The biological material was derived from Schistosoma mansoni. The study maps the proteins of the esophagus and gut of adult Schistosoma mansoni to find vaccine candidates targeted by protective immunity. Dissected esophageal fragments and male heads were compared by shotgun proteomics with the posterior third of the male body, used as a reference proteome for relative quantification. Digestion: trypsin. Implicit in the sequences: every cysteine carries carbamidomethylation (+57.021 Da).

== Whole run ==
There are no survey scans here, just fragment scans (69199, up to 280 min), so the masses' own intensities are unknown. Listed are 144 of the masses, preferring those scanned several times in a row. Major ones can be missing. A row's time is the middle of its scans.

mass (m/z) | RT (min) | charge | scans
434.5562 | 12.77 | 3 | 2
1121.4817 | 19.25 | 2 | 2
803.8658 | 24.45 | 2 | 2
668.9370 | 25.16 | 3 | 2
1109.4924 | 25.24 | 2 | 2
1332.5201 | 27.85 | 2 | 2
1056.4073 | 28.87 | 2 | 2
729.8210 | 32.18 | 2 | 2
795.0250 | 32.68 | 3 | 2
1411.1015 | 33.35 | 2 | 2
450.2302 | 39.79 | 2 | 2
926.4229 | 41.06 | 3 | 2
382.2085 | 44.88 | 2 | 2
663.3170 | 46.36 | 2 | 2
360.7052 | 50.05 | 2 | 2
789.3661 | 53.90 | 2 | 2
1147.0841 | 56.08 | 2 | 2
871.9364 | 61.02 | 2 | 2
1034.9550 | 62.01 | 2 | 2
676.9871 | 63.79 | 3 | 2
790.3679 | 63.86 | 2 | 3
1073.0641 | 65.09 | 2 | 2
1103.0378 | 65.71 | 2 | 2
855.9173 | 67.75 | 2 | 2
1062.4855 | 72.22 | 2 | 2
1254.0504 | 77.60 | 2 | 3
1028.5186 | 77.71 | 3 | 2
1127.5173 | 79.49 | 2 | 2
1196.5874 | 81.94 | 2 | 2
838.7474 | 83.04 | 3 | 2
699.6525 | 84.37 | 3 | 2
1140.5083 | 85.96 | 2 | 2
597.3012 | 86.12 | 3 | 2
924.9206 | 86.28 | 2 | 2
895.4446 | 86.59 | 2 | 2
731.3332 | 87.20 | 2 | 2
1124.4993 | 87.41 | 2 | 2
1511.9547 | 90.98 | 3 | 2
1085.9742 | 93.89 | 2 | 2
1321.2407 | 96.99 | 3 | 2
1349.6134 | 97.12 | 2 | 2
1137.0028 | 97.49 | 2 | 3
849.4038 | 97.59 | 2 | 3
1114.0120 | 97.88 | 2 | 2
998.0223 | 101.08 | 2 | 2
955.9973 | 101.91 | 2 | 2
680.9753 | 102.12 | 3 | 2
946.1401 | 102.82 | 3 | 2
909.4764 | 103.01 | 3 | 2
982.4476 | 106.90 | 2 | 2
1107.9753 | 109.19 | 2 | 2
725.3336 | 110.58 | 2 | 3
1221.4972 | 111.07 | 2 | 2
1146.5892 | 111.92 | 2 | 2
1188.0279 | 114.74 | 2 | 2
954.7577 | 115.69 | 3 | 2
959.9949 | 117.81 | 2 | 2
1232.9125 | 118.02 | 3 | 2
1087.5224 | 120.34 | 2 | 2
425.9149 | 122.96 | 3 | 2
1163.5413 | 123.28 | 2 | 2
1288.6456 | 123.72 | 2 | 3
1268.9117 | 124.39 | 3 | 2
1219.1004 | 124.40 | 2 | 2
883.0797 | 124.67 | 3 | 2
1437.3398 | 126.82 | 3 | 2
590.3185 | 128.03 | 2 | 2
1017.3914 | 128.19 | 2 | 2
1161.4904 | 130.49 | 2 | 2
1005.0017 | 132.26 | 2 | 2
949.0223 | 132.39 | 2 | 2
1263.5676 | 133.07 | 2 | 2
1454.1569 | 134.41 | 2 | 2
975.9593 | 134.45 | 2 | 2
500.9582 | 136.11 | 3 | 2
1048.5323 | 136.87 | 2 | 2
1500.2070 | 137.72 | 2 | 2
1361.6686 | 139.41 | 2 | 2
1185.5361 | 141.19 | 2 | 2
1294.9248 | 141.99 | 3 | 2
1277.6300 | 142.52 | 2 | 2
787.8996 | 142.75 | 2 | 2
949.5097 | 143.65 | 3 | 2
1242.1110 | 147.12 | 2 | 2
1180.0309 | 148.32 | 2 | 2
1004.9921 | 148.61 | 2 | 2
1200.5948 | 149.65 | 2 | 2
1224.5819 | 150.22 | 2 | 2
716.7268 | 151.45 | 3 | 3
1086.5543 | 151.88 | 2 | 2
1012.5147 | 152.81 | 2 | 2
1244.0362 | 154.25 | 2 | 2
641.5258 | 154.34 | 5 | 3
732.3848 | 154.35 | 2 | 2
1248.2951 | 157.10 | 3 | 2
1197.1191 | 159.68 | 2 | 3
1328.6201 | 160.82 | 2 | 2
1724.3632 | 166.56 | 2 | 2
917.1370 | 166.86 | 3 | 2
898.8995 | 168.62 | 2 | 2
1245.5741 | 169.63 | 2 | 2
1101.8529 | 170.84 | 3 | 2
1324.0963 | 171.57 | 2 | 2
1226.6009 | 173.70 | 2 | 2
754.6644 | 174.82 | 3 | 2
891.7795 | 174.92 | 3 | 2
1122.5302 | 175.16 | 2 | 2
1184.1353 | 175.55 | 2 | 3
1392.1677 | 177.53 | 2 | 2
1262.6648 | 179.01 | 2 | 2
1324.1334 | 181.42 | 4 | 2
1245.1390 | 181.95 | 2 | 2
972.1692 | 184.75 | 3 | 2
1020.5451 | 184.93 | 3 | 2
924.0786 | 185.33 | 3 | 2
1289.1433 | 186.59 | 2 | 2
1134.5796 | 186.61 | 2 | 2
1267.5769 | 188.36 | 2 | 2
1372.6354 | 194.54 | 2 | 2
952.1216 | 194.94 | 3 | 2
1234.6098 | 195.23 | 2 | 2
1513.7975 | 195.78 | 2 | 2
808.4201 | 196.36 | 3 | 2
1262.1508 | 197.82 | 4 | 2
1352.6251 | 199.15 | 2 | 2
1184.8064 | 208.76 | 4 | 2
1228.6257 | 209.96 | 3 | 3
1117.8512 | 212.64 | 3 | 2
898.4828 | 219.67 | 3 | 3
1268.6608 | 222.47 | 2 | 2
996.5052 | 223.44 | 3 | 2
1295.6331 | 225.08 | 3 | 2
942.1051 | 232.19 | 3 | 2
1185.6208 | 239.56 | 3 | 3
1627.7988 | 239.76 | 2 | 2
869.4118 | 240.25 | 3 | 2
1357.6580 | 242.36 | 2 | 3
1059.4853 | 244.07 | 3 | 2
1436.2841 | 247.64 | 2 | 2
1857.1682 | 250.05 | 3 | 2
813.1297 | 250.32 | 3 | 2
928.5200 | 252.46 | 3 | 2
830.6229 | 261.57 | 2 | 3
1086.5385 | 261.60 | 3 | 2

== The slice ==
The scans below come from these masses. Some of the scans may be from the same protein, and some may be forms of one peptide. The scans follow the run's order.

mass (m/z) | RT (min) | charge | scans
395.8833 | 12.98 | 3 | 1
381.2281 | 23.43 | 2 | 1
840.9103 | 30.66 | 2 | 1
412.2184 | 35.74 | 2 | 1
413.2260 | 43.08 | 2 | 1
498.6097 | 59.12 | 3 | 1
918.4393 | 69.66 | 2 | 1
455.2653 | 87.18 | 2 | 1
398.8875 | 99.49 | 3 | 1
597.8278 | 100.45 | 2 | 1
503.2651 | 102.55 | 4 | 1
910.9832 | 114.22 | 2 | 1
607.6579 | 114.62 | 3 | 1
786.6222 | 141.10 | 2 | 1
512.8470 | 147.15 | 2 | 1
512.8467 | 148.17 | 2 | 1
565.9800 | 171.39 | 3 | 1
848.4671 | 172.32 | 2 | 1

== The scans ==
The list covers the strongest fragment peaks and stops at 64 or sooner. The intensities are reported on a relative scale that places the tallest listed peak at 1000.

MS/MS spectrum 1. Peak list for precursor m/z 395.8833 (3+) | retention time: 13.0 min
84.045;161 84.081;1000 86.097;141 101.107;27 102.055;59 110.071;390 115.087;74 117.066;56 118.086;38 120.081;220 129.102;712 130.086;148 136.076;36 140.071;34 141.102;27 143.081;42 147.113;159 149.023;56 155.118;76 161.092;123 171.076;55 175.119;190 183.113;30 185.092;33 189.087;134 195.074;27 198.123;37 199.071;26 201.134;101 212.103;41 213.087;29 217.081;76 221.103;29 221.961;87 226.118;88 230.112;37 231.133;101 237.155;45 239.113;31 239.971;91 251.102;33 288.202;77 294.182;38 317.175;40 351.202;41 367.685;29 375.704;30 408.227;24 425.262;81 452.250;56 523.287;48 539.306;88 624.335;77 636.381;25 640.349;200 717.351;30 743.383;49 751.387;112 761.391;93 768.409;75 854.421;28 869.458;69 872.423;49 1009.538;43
Putative peptide: KAPQHTATGFK
Match confidence: 99%
Fragment ions: 84.08 (immonium K-NH3), 129.10 (y1-H2O), 110.07 (immonium H), 120.08 (immonium F), 84.05 (immonium Q-NH3), 147.11 (y1), 130.09 (y1-NH3), 761.39 (y7), 624.34 (y6), 452.25 (y4), 743.38 (y7-H2O), 872.42 (y8-NH3), 523.29 (y5), 212.10 (int(ATG-H2O)), 351.20 (y3), 294.18 (y2), 230.11 (int(ATG)), 183.11 (b2-NH3), 101.11 (a1), 408.23 (b4-NH3)
Another precursor seems to contribute: TSETQTNHLR, charge 3, m/z 396.20; its peaks: 175.12 (y1), 189.09 (b2), 288.20 (y2), 425.26 (y3), 539.31 (y4), 640.35 (y5), 768.41 (y6), 869.46 (y7)

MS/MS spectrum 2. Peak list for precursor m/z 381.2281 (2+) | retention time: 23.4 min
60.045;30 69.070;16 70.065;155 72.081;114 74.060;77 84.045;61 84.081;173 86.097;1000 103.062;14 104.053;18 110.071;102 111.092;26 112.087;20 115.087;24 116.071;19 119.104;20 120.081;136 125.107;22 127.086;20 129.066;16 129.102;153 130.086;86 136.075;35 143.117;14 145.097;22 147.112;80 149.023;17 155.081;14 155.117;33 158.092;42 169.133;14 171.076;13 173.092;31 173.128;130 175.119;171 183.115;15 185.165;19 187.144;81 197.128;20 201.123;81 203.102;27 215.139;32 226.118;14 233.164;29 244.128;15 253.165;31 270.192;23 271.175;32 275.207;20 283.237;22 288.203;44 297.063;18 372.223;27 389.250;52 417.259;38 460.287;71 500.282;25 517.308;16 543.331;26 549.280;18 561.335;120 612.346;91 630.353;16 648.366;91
Putative peptide: LSTATLR
Match confidence: 99%
Fragment ions: 86.10 (immonium L/I), 175.12 (y1), 173.13 (a2), 561.34 (y5), 648.37 (y6), 201.12 (b2), 187.14 (int(TL-CO)), 74.06 (immonium T), 460.29 (y4), 389.25 (y3), 288.20 (y2), 158.09 (y1-NH3), 271.18 (y2-NH3), 215.14 (int(TL)), 173.09 (int(TA)), 60.05 (immonium S), 372.22 (prec-H2O++), 270.19 (y2-H2O), 145.10 (int(TA-CO)), 112.09 (immonium R-NH3), 197.13 (int(TL-H2O)), 630.35 (y6-H2O), 183.12 (b2-H2O), 155.08 (int(TA-H2O))

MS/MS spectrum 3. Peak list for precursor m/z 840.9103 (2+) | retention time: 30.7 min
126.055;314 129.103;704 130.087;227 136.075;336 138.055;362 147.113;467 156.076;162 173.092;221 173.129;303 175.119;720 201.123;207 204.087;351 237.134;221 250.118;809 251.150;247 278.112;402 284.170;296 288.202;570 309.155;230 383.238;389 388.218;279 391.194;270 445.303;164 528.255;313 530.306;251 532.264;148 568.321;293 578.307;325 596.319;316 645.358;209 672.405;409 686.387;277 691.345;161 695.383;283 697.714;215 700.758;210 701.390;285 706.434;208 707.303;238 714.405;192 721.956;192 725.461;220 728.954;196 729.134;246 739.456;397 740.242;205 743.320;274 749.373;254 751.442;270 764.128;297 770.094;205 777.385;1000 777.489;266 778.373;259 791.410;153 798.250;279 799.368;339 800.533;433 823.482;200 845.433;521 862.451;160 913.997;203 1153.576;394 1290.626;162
Putative peptide: NYLHYQLHEQAHK
Match confidence: 90%
Fragment ions: 250.12 (a2), 129.10 (y1-H2O), 845.43 (y7-NH3), 147.11 (y1), 278.11 (b2), 1153.58 (y9), 136.08 (immonium Y), 528.26 (b4), 284.17 (y2), 391.19 (b3), 749.37 (y6), 130.09 (y1-NH3), 1290.63 (y10), 862.45 (y7)

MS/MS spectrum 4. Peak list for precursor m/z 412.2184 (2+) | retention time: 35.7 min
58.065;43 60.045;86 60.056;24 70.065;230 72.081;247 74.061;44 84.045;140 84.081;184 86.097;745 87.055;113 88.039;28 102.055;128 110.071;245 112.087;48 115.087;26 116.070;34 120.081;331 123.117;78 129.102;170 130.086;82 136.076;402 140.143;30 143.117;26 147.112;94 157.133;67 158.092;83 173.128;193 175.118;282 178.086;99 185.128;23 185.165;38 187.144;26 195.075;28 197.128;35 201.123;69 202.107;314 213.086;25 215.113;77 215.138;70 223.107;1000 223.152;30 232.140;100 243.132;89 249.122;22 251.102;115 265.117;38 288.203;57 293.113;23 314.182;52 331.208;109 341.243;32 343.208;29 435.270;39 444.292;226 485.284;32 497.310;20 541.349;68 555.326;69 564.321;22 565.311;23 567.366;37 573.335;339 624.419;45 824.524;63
Putative peptide: SYELVGR
Match confidence: 99%
Fragment ions: 223.11 (a2), 86.10 (immonium L/I), 136.08 (immonium Y), 573.34 (y5), 175.12 (y1), 72.08 (immonium V), 444.29 (y4), 84.05 (immonium E-H2O), 102.06 (immonium E), 251.10 (b2), 331.21 (y3), 232.14 (y2), 243.13 (int(EL)), 60.05 (a1), 158.09 (y1-NH3), 215.11 (y2-NH3), 215.14 (int(EL-CO)), 555.33 (y5-H2O), 314.18 (y3-NH3), 112.09 (immonium R-NH3), 265.12 (int(YE-CO)), 293.11 (int(YE))

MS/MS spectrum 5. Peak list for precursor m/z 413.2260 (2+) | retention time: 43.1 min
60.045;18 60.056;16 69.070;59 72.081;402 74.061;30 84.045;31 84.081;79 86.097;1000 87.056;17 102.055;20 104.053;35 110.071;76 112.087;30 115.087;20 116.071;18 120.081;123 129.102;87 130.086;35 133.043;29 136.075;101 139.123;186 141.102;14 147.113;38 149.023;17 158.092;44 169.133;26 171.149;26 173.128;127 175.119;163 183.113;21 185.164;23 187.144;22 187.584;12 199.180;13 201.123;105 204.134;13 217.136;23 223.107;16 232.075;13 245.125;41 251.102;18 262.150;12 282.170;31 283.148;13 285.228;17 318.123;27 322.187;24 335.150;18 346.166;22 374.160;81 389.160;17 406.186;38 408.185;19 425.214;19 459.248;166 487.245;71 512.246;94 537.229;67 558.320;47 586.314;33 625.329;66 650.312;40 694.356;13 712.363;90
Putative peptide: ISLSYSR
Match confidence: 99%
Fragment ions: 86.10 (immonium L/I), 175.12 (y1), 173.13 (a2), 201.12 (b2), 136.08 (immonium Y), 512.25 (y4), 712.36 (y6), 625.33 (y5), 158.09 (y1-NH3), 245.13 (y2-NH3), 112.09 (immonium R-NH3), 183.11 (b2-H2O), 425.21 (y3), 408.19 (y3-NH3), 251.10 (int(SY)), 60.05 (immonium S), 223.11 (int(SY-CO)), 694.36 (y6-H2O), 262.15 (y2)

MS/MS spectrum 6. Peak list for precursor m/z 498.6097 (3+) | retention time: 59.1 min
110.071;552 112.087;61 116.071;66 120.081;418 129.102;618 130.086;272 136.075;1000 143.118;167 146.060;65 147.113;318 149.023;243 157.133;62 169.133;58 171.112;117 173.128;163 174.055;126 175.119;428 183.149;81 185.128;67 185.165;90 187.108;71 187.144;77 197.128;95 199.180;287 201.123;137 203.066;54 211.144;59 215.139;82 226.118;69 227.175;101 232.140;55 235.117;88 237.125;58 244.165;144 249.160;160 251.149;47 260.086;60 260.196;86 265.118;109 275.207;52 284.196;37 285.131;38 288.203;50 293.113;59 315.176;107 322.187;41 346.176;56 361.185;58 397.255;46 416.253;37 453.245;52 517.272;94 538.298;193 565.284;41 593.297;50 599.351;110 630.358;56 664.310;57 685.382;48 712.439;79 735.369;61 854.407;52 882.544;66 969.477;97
Putative peptide: LLLANPHTMSPATK
Match confidence: 90%
Fragment ions: 129.10 (y1-H2O), 110.07 (immonium H), 147.11 (y1), 199.18 (a2), 130.09 (y1-NH3), 227.18 (b2), 969.48 (y9), 116.07 (y2-NH3++), 735.37 (y7), 854.41 (y8-H2O), 416.25 (y4)
Another precursor seems to contribute: LGLLTTHLK, charge 2, m/z 498.32; its peaks: 171.11 (b2), 260.20 (y2), 284.20 (b3), 397.26 (y3), 599.35 (y5), 712.44 (y6), 882.54 (y8)

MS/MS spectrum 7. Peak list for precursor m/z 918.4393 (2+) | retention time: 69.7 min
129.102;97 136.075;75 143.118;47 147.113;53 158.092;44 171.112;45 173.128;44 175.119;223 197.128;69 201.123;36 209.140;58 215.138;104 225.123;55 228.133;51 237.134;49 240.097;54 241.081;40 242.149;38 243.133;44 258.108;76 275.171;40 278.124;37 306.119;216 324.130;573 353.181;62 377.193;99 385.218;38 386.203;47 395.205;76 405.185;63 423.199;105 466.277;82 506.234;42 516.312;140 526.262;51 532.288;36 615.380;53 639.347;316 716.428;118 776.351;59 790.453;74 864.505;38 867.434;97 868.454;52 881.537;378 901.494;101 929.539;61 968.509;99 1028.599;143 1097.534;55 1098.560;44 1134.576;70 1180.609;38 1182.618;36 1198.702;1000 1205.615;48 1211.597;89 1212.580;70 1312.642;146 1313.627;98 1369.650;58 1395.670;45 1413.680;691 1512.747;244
Putative peptide: EGHVTTNETLDLYSTR
Match confidence: 99%
Fragment ions: 1413.68 (y12), 324.13 (b3), 639.35 (y5), 1512.75 (y13), 175.12 (y1), 306.12 (b3-H2O), 1312.64 (y11), 423.20 (b4), 215.14 (int(TL)), 968.51 (y8), 1211.60 (y10), 395.21 (a4), 136.08 (immonium Y), 197.13 (int(TL-H2O)), 405.19 (b4-H2O), 209.14 (int(HV-CO)), 1097.53 (y9), 526.26 (y4), 237.13 (int(HV)), 1395.67 (y12-H2O), 173.13 (int(VT-CO)), 158.09 (y1-NH3), 506.23 (b5-H2O), 201.12 (int(VT))

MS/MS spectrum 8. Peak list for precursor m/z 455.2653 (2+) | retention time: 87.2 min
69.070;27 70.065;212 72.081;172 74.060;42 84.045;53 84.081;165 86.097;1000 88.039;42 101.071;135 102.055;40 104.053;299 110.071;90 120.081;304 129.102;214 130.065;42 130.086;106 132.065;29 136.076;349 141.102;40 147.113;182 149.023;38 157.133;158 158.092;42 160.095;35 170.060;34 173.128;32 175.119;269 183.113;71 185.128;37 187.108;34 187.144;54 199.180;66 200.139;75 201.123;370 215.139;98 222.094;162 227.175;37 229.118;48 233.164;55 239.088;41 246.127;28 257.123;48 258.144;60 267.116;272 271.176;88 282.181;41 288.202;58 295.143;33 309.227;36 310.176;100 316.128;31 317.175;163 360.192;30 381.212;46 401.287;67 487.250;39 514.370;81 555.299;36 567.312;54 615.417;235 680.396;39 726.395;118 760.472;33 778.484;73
Putative peptide: MYTLIIR
Match confidence: 99%
Fragment ions: 86.10 (immonium L/I), 136.08 (immonium Y), 104.05 (immonium M), 267.12 (a2), 175.12 (y1), 615.42 (y5), 215.14 (int(TL)), 271.18 (y2-NH3), 514.37 (y4), 778.48 (y6), 401.29 (y3), 199.18 (int(LI-CO)), 288.20 (y2), 187.14 (int(TL-CO)), 158.09 (y1-NH3), 74.06 (immonium T), 227.18 (int(LI)), 760.47 (y6-H2O)

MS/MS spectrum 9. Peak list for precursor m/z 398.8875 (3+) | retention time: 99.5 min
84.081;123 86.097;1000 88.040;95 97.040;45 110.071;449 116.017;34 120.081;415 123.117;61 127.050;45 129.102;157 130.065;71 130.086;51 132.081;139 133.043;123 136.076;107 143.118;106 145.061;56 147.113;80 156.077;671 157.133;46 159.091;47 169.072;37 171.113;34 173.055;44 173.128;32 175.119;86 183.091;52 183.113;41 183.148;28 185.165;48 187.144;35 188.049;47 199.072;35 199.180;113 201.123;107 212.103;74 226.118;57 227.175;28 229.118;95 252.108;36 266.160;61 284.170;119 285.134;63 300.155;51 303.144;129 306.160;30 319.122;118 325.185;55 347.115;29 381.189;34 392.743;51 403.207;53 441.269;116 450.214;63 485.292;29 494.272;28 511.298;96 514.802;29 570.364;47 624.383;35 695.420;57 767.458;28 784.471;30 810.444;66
Putative peptide: DGVIDAIINHK
Match confidence: 99%
Fragment ions: 86.10 (immonium L/I), 110.07 (immonium H), 129.10 (y1-H2O), 84.08 (immonium K-NH3), 284.17 (y2), 511.30 (y4), 88.04 (a1), 147.11 (y1), 810.44 (y7), 266.16 (y2-H2O), 695.42 (y6), 145.06 (a2), 300.16 (int(IDA)), 130.09 (y1-NH3), 173.06 (b2), 624.38 (y5), 381.19 (y3-NH3), 494.27 (y4-NH3)

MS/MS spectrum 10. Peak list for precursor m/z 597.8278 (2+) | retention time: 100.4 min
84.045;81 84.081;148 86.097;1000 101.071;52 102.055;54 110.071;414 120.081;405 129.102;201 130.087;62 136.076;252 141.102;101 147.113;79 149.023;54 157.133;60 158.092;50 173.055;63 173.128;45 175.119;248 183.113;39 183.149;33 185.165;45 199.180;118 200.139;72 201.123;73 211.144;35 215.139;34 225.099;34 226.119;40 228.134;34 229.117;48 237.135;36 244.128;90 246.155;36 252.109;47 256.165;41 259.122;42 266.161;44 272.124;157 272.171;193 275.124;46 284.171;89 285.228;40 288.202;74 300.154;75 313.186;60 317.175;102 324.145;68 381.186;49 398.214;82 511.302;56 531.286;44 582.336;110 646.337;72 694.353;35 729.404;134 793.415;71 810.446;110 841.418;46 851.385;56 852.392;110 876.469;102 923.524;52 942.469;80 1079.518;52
The same neutral mass as scan 9, at another charge. The peaks in common include that scan's b2, y1, y2, y4 and y7.
Putative peptide: DGVIDAIINHK
Match confidence: 98%
Fragment ions: 86.10 (immonium L/I), 110.07 (immonium H), 129.10 (y1-H2O), 272.12 (b3), 84.08 (immonium K-NH3), 810.45 (y7), 244.13 (a3), 284.17 (y2), 398.21 (y3), 147.11 (y1), 300.15 (int(IDA)), 793.42 (y7-NH3), 173.06 (b2), 130.09 (y1-NH3), 511.30 (y4), 923.52 (y8), 381.19 (y3-NH3), 266.16 (y2-H2O)

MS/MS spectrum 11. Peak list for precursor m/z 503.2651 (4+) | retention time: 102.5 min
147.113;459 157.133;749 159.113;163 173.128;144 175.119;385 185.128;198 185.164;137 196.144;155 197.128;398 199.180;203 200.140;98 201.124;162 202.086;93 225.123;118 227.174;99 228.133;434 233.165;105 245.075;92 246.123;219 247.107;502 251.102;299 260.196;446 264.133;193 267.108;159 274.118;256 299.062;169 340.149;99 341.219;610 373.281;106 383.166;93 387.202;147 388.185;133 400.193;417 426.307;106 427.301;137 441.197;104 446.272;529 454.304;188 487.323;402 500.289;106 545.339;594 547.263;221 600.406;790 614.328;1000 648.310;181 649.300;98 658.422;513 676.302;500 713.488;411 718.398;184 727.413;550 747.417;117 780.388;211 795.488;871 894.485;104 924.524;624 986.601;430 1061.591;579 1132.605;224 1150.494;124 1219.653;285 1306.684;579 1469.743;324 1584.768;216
Putative peptide: AIQLDYSSAHEHLVSALR
Match confidence: 99%
Fragment ions: 795.49 (y7), 157.13 (a2), 924.52 (y8), 545.34 (y5), 1061.59 (y9), 1306.68 (y12), 446.27 (y4), 658.42 (y6), 175.12 (y1), 1469.74 (y13), 1219.65 (y11), 1584.77 (y14), 185.13 (b2), 383.17 (int(SSAH))
Another precursor seems to contribute: QYILNIIK, charge 2, m/z 502.81; its peaks: 147.11 (y1), 260.20 (y2), 373.28 (y3), 487.32 (y4), 600.41 (y5), 713.49 (y6)

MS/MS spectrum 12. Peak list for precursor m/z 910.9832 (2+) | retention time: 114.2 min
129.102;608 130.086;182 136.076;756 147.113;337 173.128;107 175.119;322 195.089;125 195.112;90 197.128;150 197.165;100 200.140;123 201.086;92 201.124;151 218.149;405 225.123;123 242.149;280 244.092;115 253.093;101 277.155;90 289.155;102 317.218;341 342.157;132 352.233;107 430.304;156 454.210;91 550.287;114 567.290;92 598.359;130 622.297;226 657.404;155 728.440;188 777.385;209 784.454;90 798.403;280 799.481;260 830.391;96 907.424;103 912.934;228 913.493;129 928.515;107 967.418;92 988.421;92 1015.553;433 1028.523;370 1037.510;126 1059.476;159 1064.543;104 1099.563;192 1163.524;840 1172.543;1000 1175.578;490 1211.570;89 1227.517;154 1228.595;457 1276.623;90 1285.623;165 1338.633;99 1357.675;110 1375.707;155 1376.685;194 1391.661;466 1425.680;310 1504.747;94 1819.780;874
Putative peptide: KLQLDSVEDAEYIVAK
Match confidence: 99%
Fragment ions: 136.08 (immonium Y), 129.10 (y1-H2O), 1391.66 (b12), 1228.60 (b11), 218.15 (y2), 1028.52 (b9), 317.22 (y3), 147.11 (y1), 1099.56 (b10), 130.09 (y1-NH3), 430.30 (y4), 201.12 (y2-NH3), 598.36 (b5), 913.49 (b8), 1037.51 (y9), 200.14 (y2-H2O), 550.29 (b10++), 352.23 (b3-H2O), 1338.63 (y12), 1504.75 (b13), 784.45 (b7), 1211.57 (b11-NH3)

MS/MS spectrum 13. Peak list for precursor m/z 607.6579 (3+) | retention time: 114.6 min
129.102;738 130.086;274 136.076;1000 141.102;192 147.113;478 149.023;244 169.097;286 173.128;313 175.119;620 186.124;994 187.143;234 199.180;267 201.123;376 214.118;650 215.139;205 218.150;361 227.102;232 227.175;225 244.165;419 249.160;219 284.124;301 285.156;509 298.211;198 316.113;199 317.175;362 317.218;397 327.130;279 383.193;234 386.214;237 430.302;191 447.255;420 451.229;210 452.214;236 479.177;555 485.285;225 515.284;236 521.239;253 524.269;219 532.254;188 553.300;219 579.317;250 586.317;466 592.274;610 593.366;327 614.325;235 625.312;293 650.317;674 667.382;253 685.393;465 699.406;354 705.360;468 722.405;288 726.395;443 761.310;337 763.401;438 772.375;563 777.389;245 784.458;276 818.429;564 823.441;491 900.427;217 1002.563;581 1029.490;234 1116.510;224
The same neutral mass as scan 12, at another charge and at about the same time. Shared peaks include scan 12's b7, y1, y2, y3 and y4.
Putative peptide: KLQLDSVEDAEYIVAK
Match confidence: 99%
Fragment ions: 136.08 (immonium Y), 129.10 (y1-H2O), 479.18 (int(DAEY)), 147.11 (y1), 685.39 (b6), 317.22 (y3), 201.12 (y2-NH3), 218.15 (y2), 593.37 (y5), 722.41 (y6), 784.46 (b7), 130.09 (y1-NH3), 667.38 (b6-H2O), 316.11 (int(EDA)), 430.30 (y4)

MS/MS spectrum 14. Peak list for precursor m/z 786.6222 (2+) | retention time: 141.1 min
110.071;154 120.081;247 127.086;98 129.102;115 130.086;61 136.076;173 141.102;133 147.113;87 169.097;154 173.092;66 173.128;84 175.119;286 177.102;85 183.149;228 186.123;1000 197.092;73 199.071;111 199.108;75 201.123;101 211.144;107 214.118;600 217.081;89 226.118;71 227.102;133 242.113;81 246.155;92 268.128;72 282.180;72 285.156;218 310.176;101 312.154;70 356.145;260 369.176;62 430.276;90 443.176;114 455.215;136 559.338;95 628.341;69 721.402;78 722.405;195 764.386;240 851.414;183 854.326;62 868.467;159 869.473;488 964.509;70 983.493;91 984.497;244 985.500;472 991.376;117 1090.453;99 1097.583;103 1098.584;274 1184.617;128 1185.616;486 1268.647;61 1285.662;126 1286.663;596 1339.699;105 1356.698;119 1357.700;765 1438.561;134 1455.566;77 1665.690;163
Putative peptide: no confident match

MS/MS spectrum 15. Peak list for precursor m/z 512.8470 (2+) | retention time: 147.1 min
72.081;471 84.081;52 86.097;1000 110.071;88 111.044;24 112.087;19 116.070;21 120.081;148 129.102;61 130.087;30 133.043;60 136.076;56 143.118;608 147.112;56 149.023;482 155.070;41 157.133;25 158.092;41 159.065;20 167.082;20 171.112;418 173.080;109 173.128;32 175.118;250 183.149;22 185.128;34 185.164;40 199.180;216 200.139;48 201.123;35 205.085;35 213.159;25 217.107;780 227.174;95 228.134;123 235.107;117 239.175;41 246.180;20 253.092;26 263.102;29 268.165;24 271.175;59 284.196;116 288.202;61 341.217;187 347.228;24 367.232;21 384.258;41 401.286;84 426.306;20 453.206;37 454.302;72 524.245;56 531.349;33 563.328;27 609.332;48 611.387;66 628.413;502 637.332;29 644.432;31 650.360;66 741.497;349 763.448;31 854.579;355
Putative peptide: AVLINLLLR
Match confidence: 99%
Fragment ions: 86.10 (immonium L/I), 143.12 (a2), 628.41 (y5), 72.08 (immonium V), 171.11 (b2), 854.58 (y7), 741.50 (y6), 175.12 (y1), 199.18 (int(LI-CO)), 341.22 (int(LIN)), 228.13 (int(IN)), 284.20 (b3), 227.17 (int(LI)), 401.29 (y3), 454.30 (int(LINL)), 611.39 (y5-NH3), 288.20 (y2), 271.18 (y2-NH3), 200.14 (int(IN-CO)), 158.09 (y1-NH3), 384.26 (y3-NH3), 185.16 (int(VL-CO)), 213.16 (int(VL)), 112.09 (immonium R-NH3)

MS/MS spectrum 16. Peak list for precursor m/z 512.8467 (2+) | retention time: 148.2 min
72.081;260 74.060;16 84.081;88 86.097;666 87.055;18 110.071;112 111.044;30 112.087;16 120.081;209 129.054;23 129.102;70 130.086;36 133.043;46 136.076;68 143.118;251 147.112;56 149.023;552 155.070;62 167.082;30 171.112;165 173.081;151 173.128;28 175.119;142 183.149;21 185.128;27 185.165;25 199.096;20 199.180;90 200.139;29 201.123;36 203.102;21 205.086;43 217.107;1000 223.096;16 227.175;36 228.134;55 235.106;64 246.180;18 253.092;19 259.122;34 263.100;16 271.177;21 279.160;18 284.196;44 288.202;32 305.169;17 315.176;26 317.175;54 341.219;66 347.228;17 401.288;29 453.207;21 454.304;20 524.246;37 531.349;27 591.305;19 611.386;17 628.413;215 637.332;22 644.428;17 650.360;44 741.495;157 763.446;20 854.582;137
Same precursor as scan 15. Shared peaks include scan 15's b2, b3, y1, y2, y3, y5, y6 and y7.
Putative peptide: AVLINLLLR
Match confidence: 99%
Fragment ions: 86.10 (immonium L/I), 72.08 (immonium V), 143.12 (a2), 628.41 (y5), 171.11 (b2), 741.50 (y6), 175.12 (y1), 854.58 (y7), 341.22 (int(LIN)), 284.20 (b3), 288.20 (y2), 401.29 (y3), 271.18 (y2-NH3), 454.30 (int(LINL)), 87.06 (immonium N), 611.39 (y5-NH3), 112.09 (immonium R-NH3)

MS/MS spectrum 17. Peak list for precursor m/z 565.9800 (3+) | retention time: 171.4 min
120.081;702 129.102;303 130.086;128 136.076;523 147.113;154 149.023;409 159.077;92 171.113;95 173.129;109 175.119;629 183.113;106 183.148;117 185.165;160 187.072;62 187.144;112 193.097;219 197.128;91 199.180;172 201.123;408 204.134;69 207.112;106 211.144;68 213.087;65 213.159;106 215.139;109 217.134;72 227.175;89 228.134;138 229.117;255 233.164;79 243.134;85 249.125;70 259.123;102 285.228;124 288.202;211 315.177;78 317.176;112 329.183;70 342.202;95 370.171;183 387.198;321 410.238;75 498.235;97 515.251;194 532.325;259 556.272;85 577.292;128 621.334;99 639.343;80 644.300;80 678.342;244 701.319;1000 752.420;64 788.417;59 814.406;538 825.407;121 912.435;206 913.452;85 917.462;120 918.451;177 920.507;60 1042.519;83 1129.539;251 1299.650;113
Putative peptide: LNTVVELLLGEQPDR
Match confidence: 99%
Fragment ions: 701.32 (y6), 175.12 (y1), 814.41 (y7), 387.20 (y3), 370.17 (y3-NH3), 228.13 (b2), 498.24 (y4-NH3), 342.20 (int(VEL)), 644.30 (y5), 410.24 (b4-H2O), 329.18 (b3), 249.13 (y4-H2O++), 752.42 (b7-NH3)

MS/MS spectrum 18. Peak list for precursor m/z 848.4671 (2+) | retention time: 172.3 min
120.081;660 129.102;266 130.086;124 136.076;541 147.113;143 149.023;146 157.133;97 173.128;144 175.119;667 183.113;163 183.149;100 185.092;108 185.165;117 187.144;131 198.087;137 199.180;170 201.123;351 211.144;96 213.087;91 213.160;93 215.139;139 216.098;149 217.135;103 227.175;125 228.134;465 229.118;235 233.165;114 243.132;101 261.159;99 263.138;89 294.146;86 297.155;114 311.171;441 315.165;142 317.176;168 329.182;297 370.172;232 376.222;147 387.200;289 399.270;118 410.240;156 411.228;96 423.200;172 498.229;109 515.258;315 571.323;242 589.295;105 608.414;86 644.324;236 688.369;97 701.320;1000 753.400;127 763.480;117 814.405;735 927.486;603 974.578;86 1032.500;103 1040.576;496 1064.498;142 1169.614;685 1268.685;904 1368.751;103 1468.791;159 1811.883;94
Same neutral mass as scan 17, in a different charge state. The peaks in common include that scan's b2, b3, y1, y3, y6 and y7.
Putative peptide: LNTVVELLLGEQPDR
Match confidence: 99%
Fragment ions: 701.32 (y6), 1268.69 (y11), 814.41 (y7), 1169.61 (y10), 175.12 (y1), 927.49 (y8), 1040.58 (y9), 228.13 (b2), 311.17 (b3-H2O), 201.12 (int(TV)), 515.26 (y4), 329.18 (b3), 387.20 (y3), 229.12 (int(VE)), 370.17 (y3-NH3), 199.18 (int(LL-CO)), 183.11 (int(TV-H2O)), 1468.79 (y13), 410.24 (b4-H2O), 216.10 (int(NT)), 173.13 (int(TV-CO)), 315.17 (int(NTV)), 215.14 (int(EL-CO)), 198.09 (int(NT-H2O)), 227.18 (int(LL)), 297.16 (int(NTV-H2O)), 498.23 (y4-NH3), 185.09 (int(PD-CO)), 243.13 (int(EL)), 411.23 (b4-NH3), 213.09 (int(PD))

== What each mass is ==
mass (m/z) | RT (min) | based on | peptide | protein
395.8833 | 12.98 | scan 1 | KAPQHTATGFK | 26S proteasome regulatory subunit RPN3 (G4LV41)
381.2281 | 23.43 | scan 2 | LSTATLR | 26S proteasome regulatory subunit RPN3 (G4LV41)
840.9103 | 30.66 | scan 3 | NYLHYQLHEQAHK | 26S proteasome regulatory subunit RPN3 (G4LV41)
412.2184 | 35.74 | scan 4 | SYELVGR | 26S proteasome regulatory subunit RPN3 (G4LV41)
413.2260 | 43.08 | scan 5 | ISLSYSR | 26S proteasome regulatory subunit RPN3 (G4LV41)
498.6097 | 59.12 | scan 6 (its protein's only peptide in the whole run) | LLLANPHTMSPATK | Aminopeptidase (A0A3Q0KJ48) (rests on one peptide)
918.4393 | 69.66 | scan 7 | EGHVTTNETLDLYSTR | 26S proteasome regulatory subunit RPN3 (G4LV41)
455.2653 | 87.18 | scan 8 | MYTLIIR | 26S proteasome regulatory subunit RPN3 (G4LV41)
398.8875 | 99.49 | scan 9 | DGVIDAIINHK | 26S proteasome regulatory subunit RPN3 (G4LV41)
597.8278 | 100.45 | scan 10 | DGVIDAIINHK | 26S proteasome regulatory subunit RPN3 (G4LV41)
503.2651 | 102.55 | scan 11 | AIQLDYSSAHEHLVSALR | 26S proteasome regulatory subunit RPN3 (G4LV41)
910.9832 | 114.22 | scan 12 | KLQLDSVEDAEYIVAK | 26S proteasome regulatory subunit RPN3 (G4LV41)
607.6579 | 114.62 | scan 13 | KLQLDSVEDAEYIVAK | 26S proteasome regulatory subunit RPN3 (G4LV41)
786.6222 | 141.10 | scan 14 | no label | -
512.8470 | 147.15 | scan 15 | AVLINLLLR | 26S proteasome regulatory subunit RPN3 (G4LV41)
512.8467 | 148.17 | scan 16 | AVLINLLLR | 26S proteasome regulatory subunit RPN3 (G4LV41)
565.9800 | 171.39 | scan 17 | LNTVVELLLGEQPDR | 26S proteasome regulatory subunit RPN3 (G4LV41)
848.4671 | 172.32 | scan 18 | LNTVVELLLGEQPDR | 26S proteasome regulatory subunit RPN3 (G4LV41)

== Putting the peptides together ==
- Scans 1, 2, 3, 4, 5, 7, 8, 9, 10, 11, 12, 13, 15, 16, 17 and 18: 12 peptides of 26S proteasome regulatory subunit RPN3 (G4LV41). These scans cover residues 79-85, 97-103, 110-131, 159-187, 193-207, 253-259, 272-278, 287-302 and 306-332 of its 396 residues.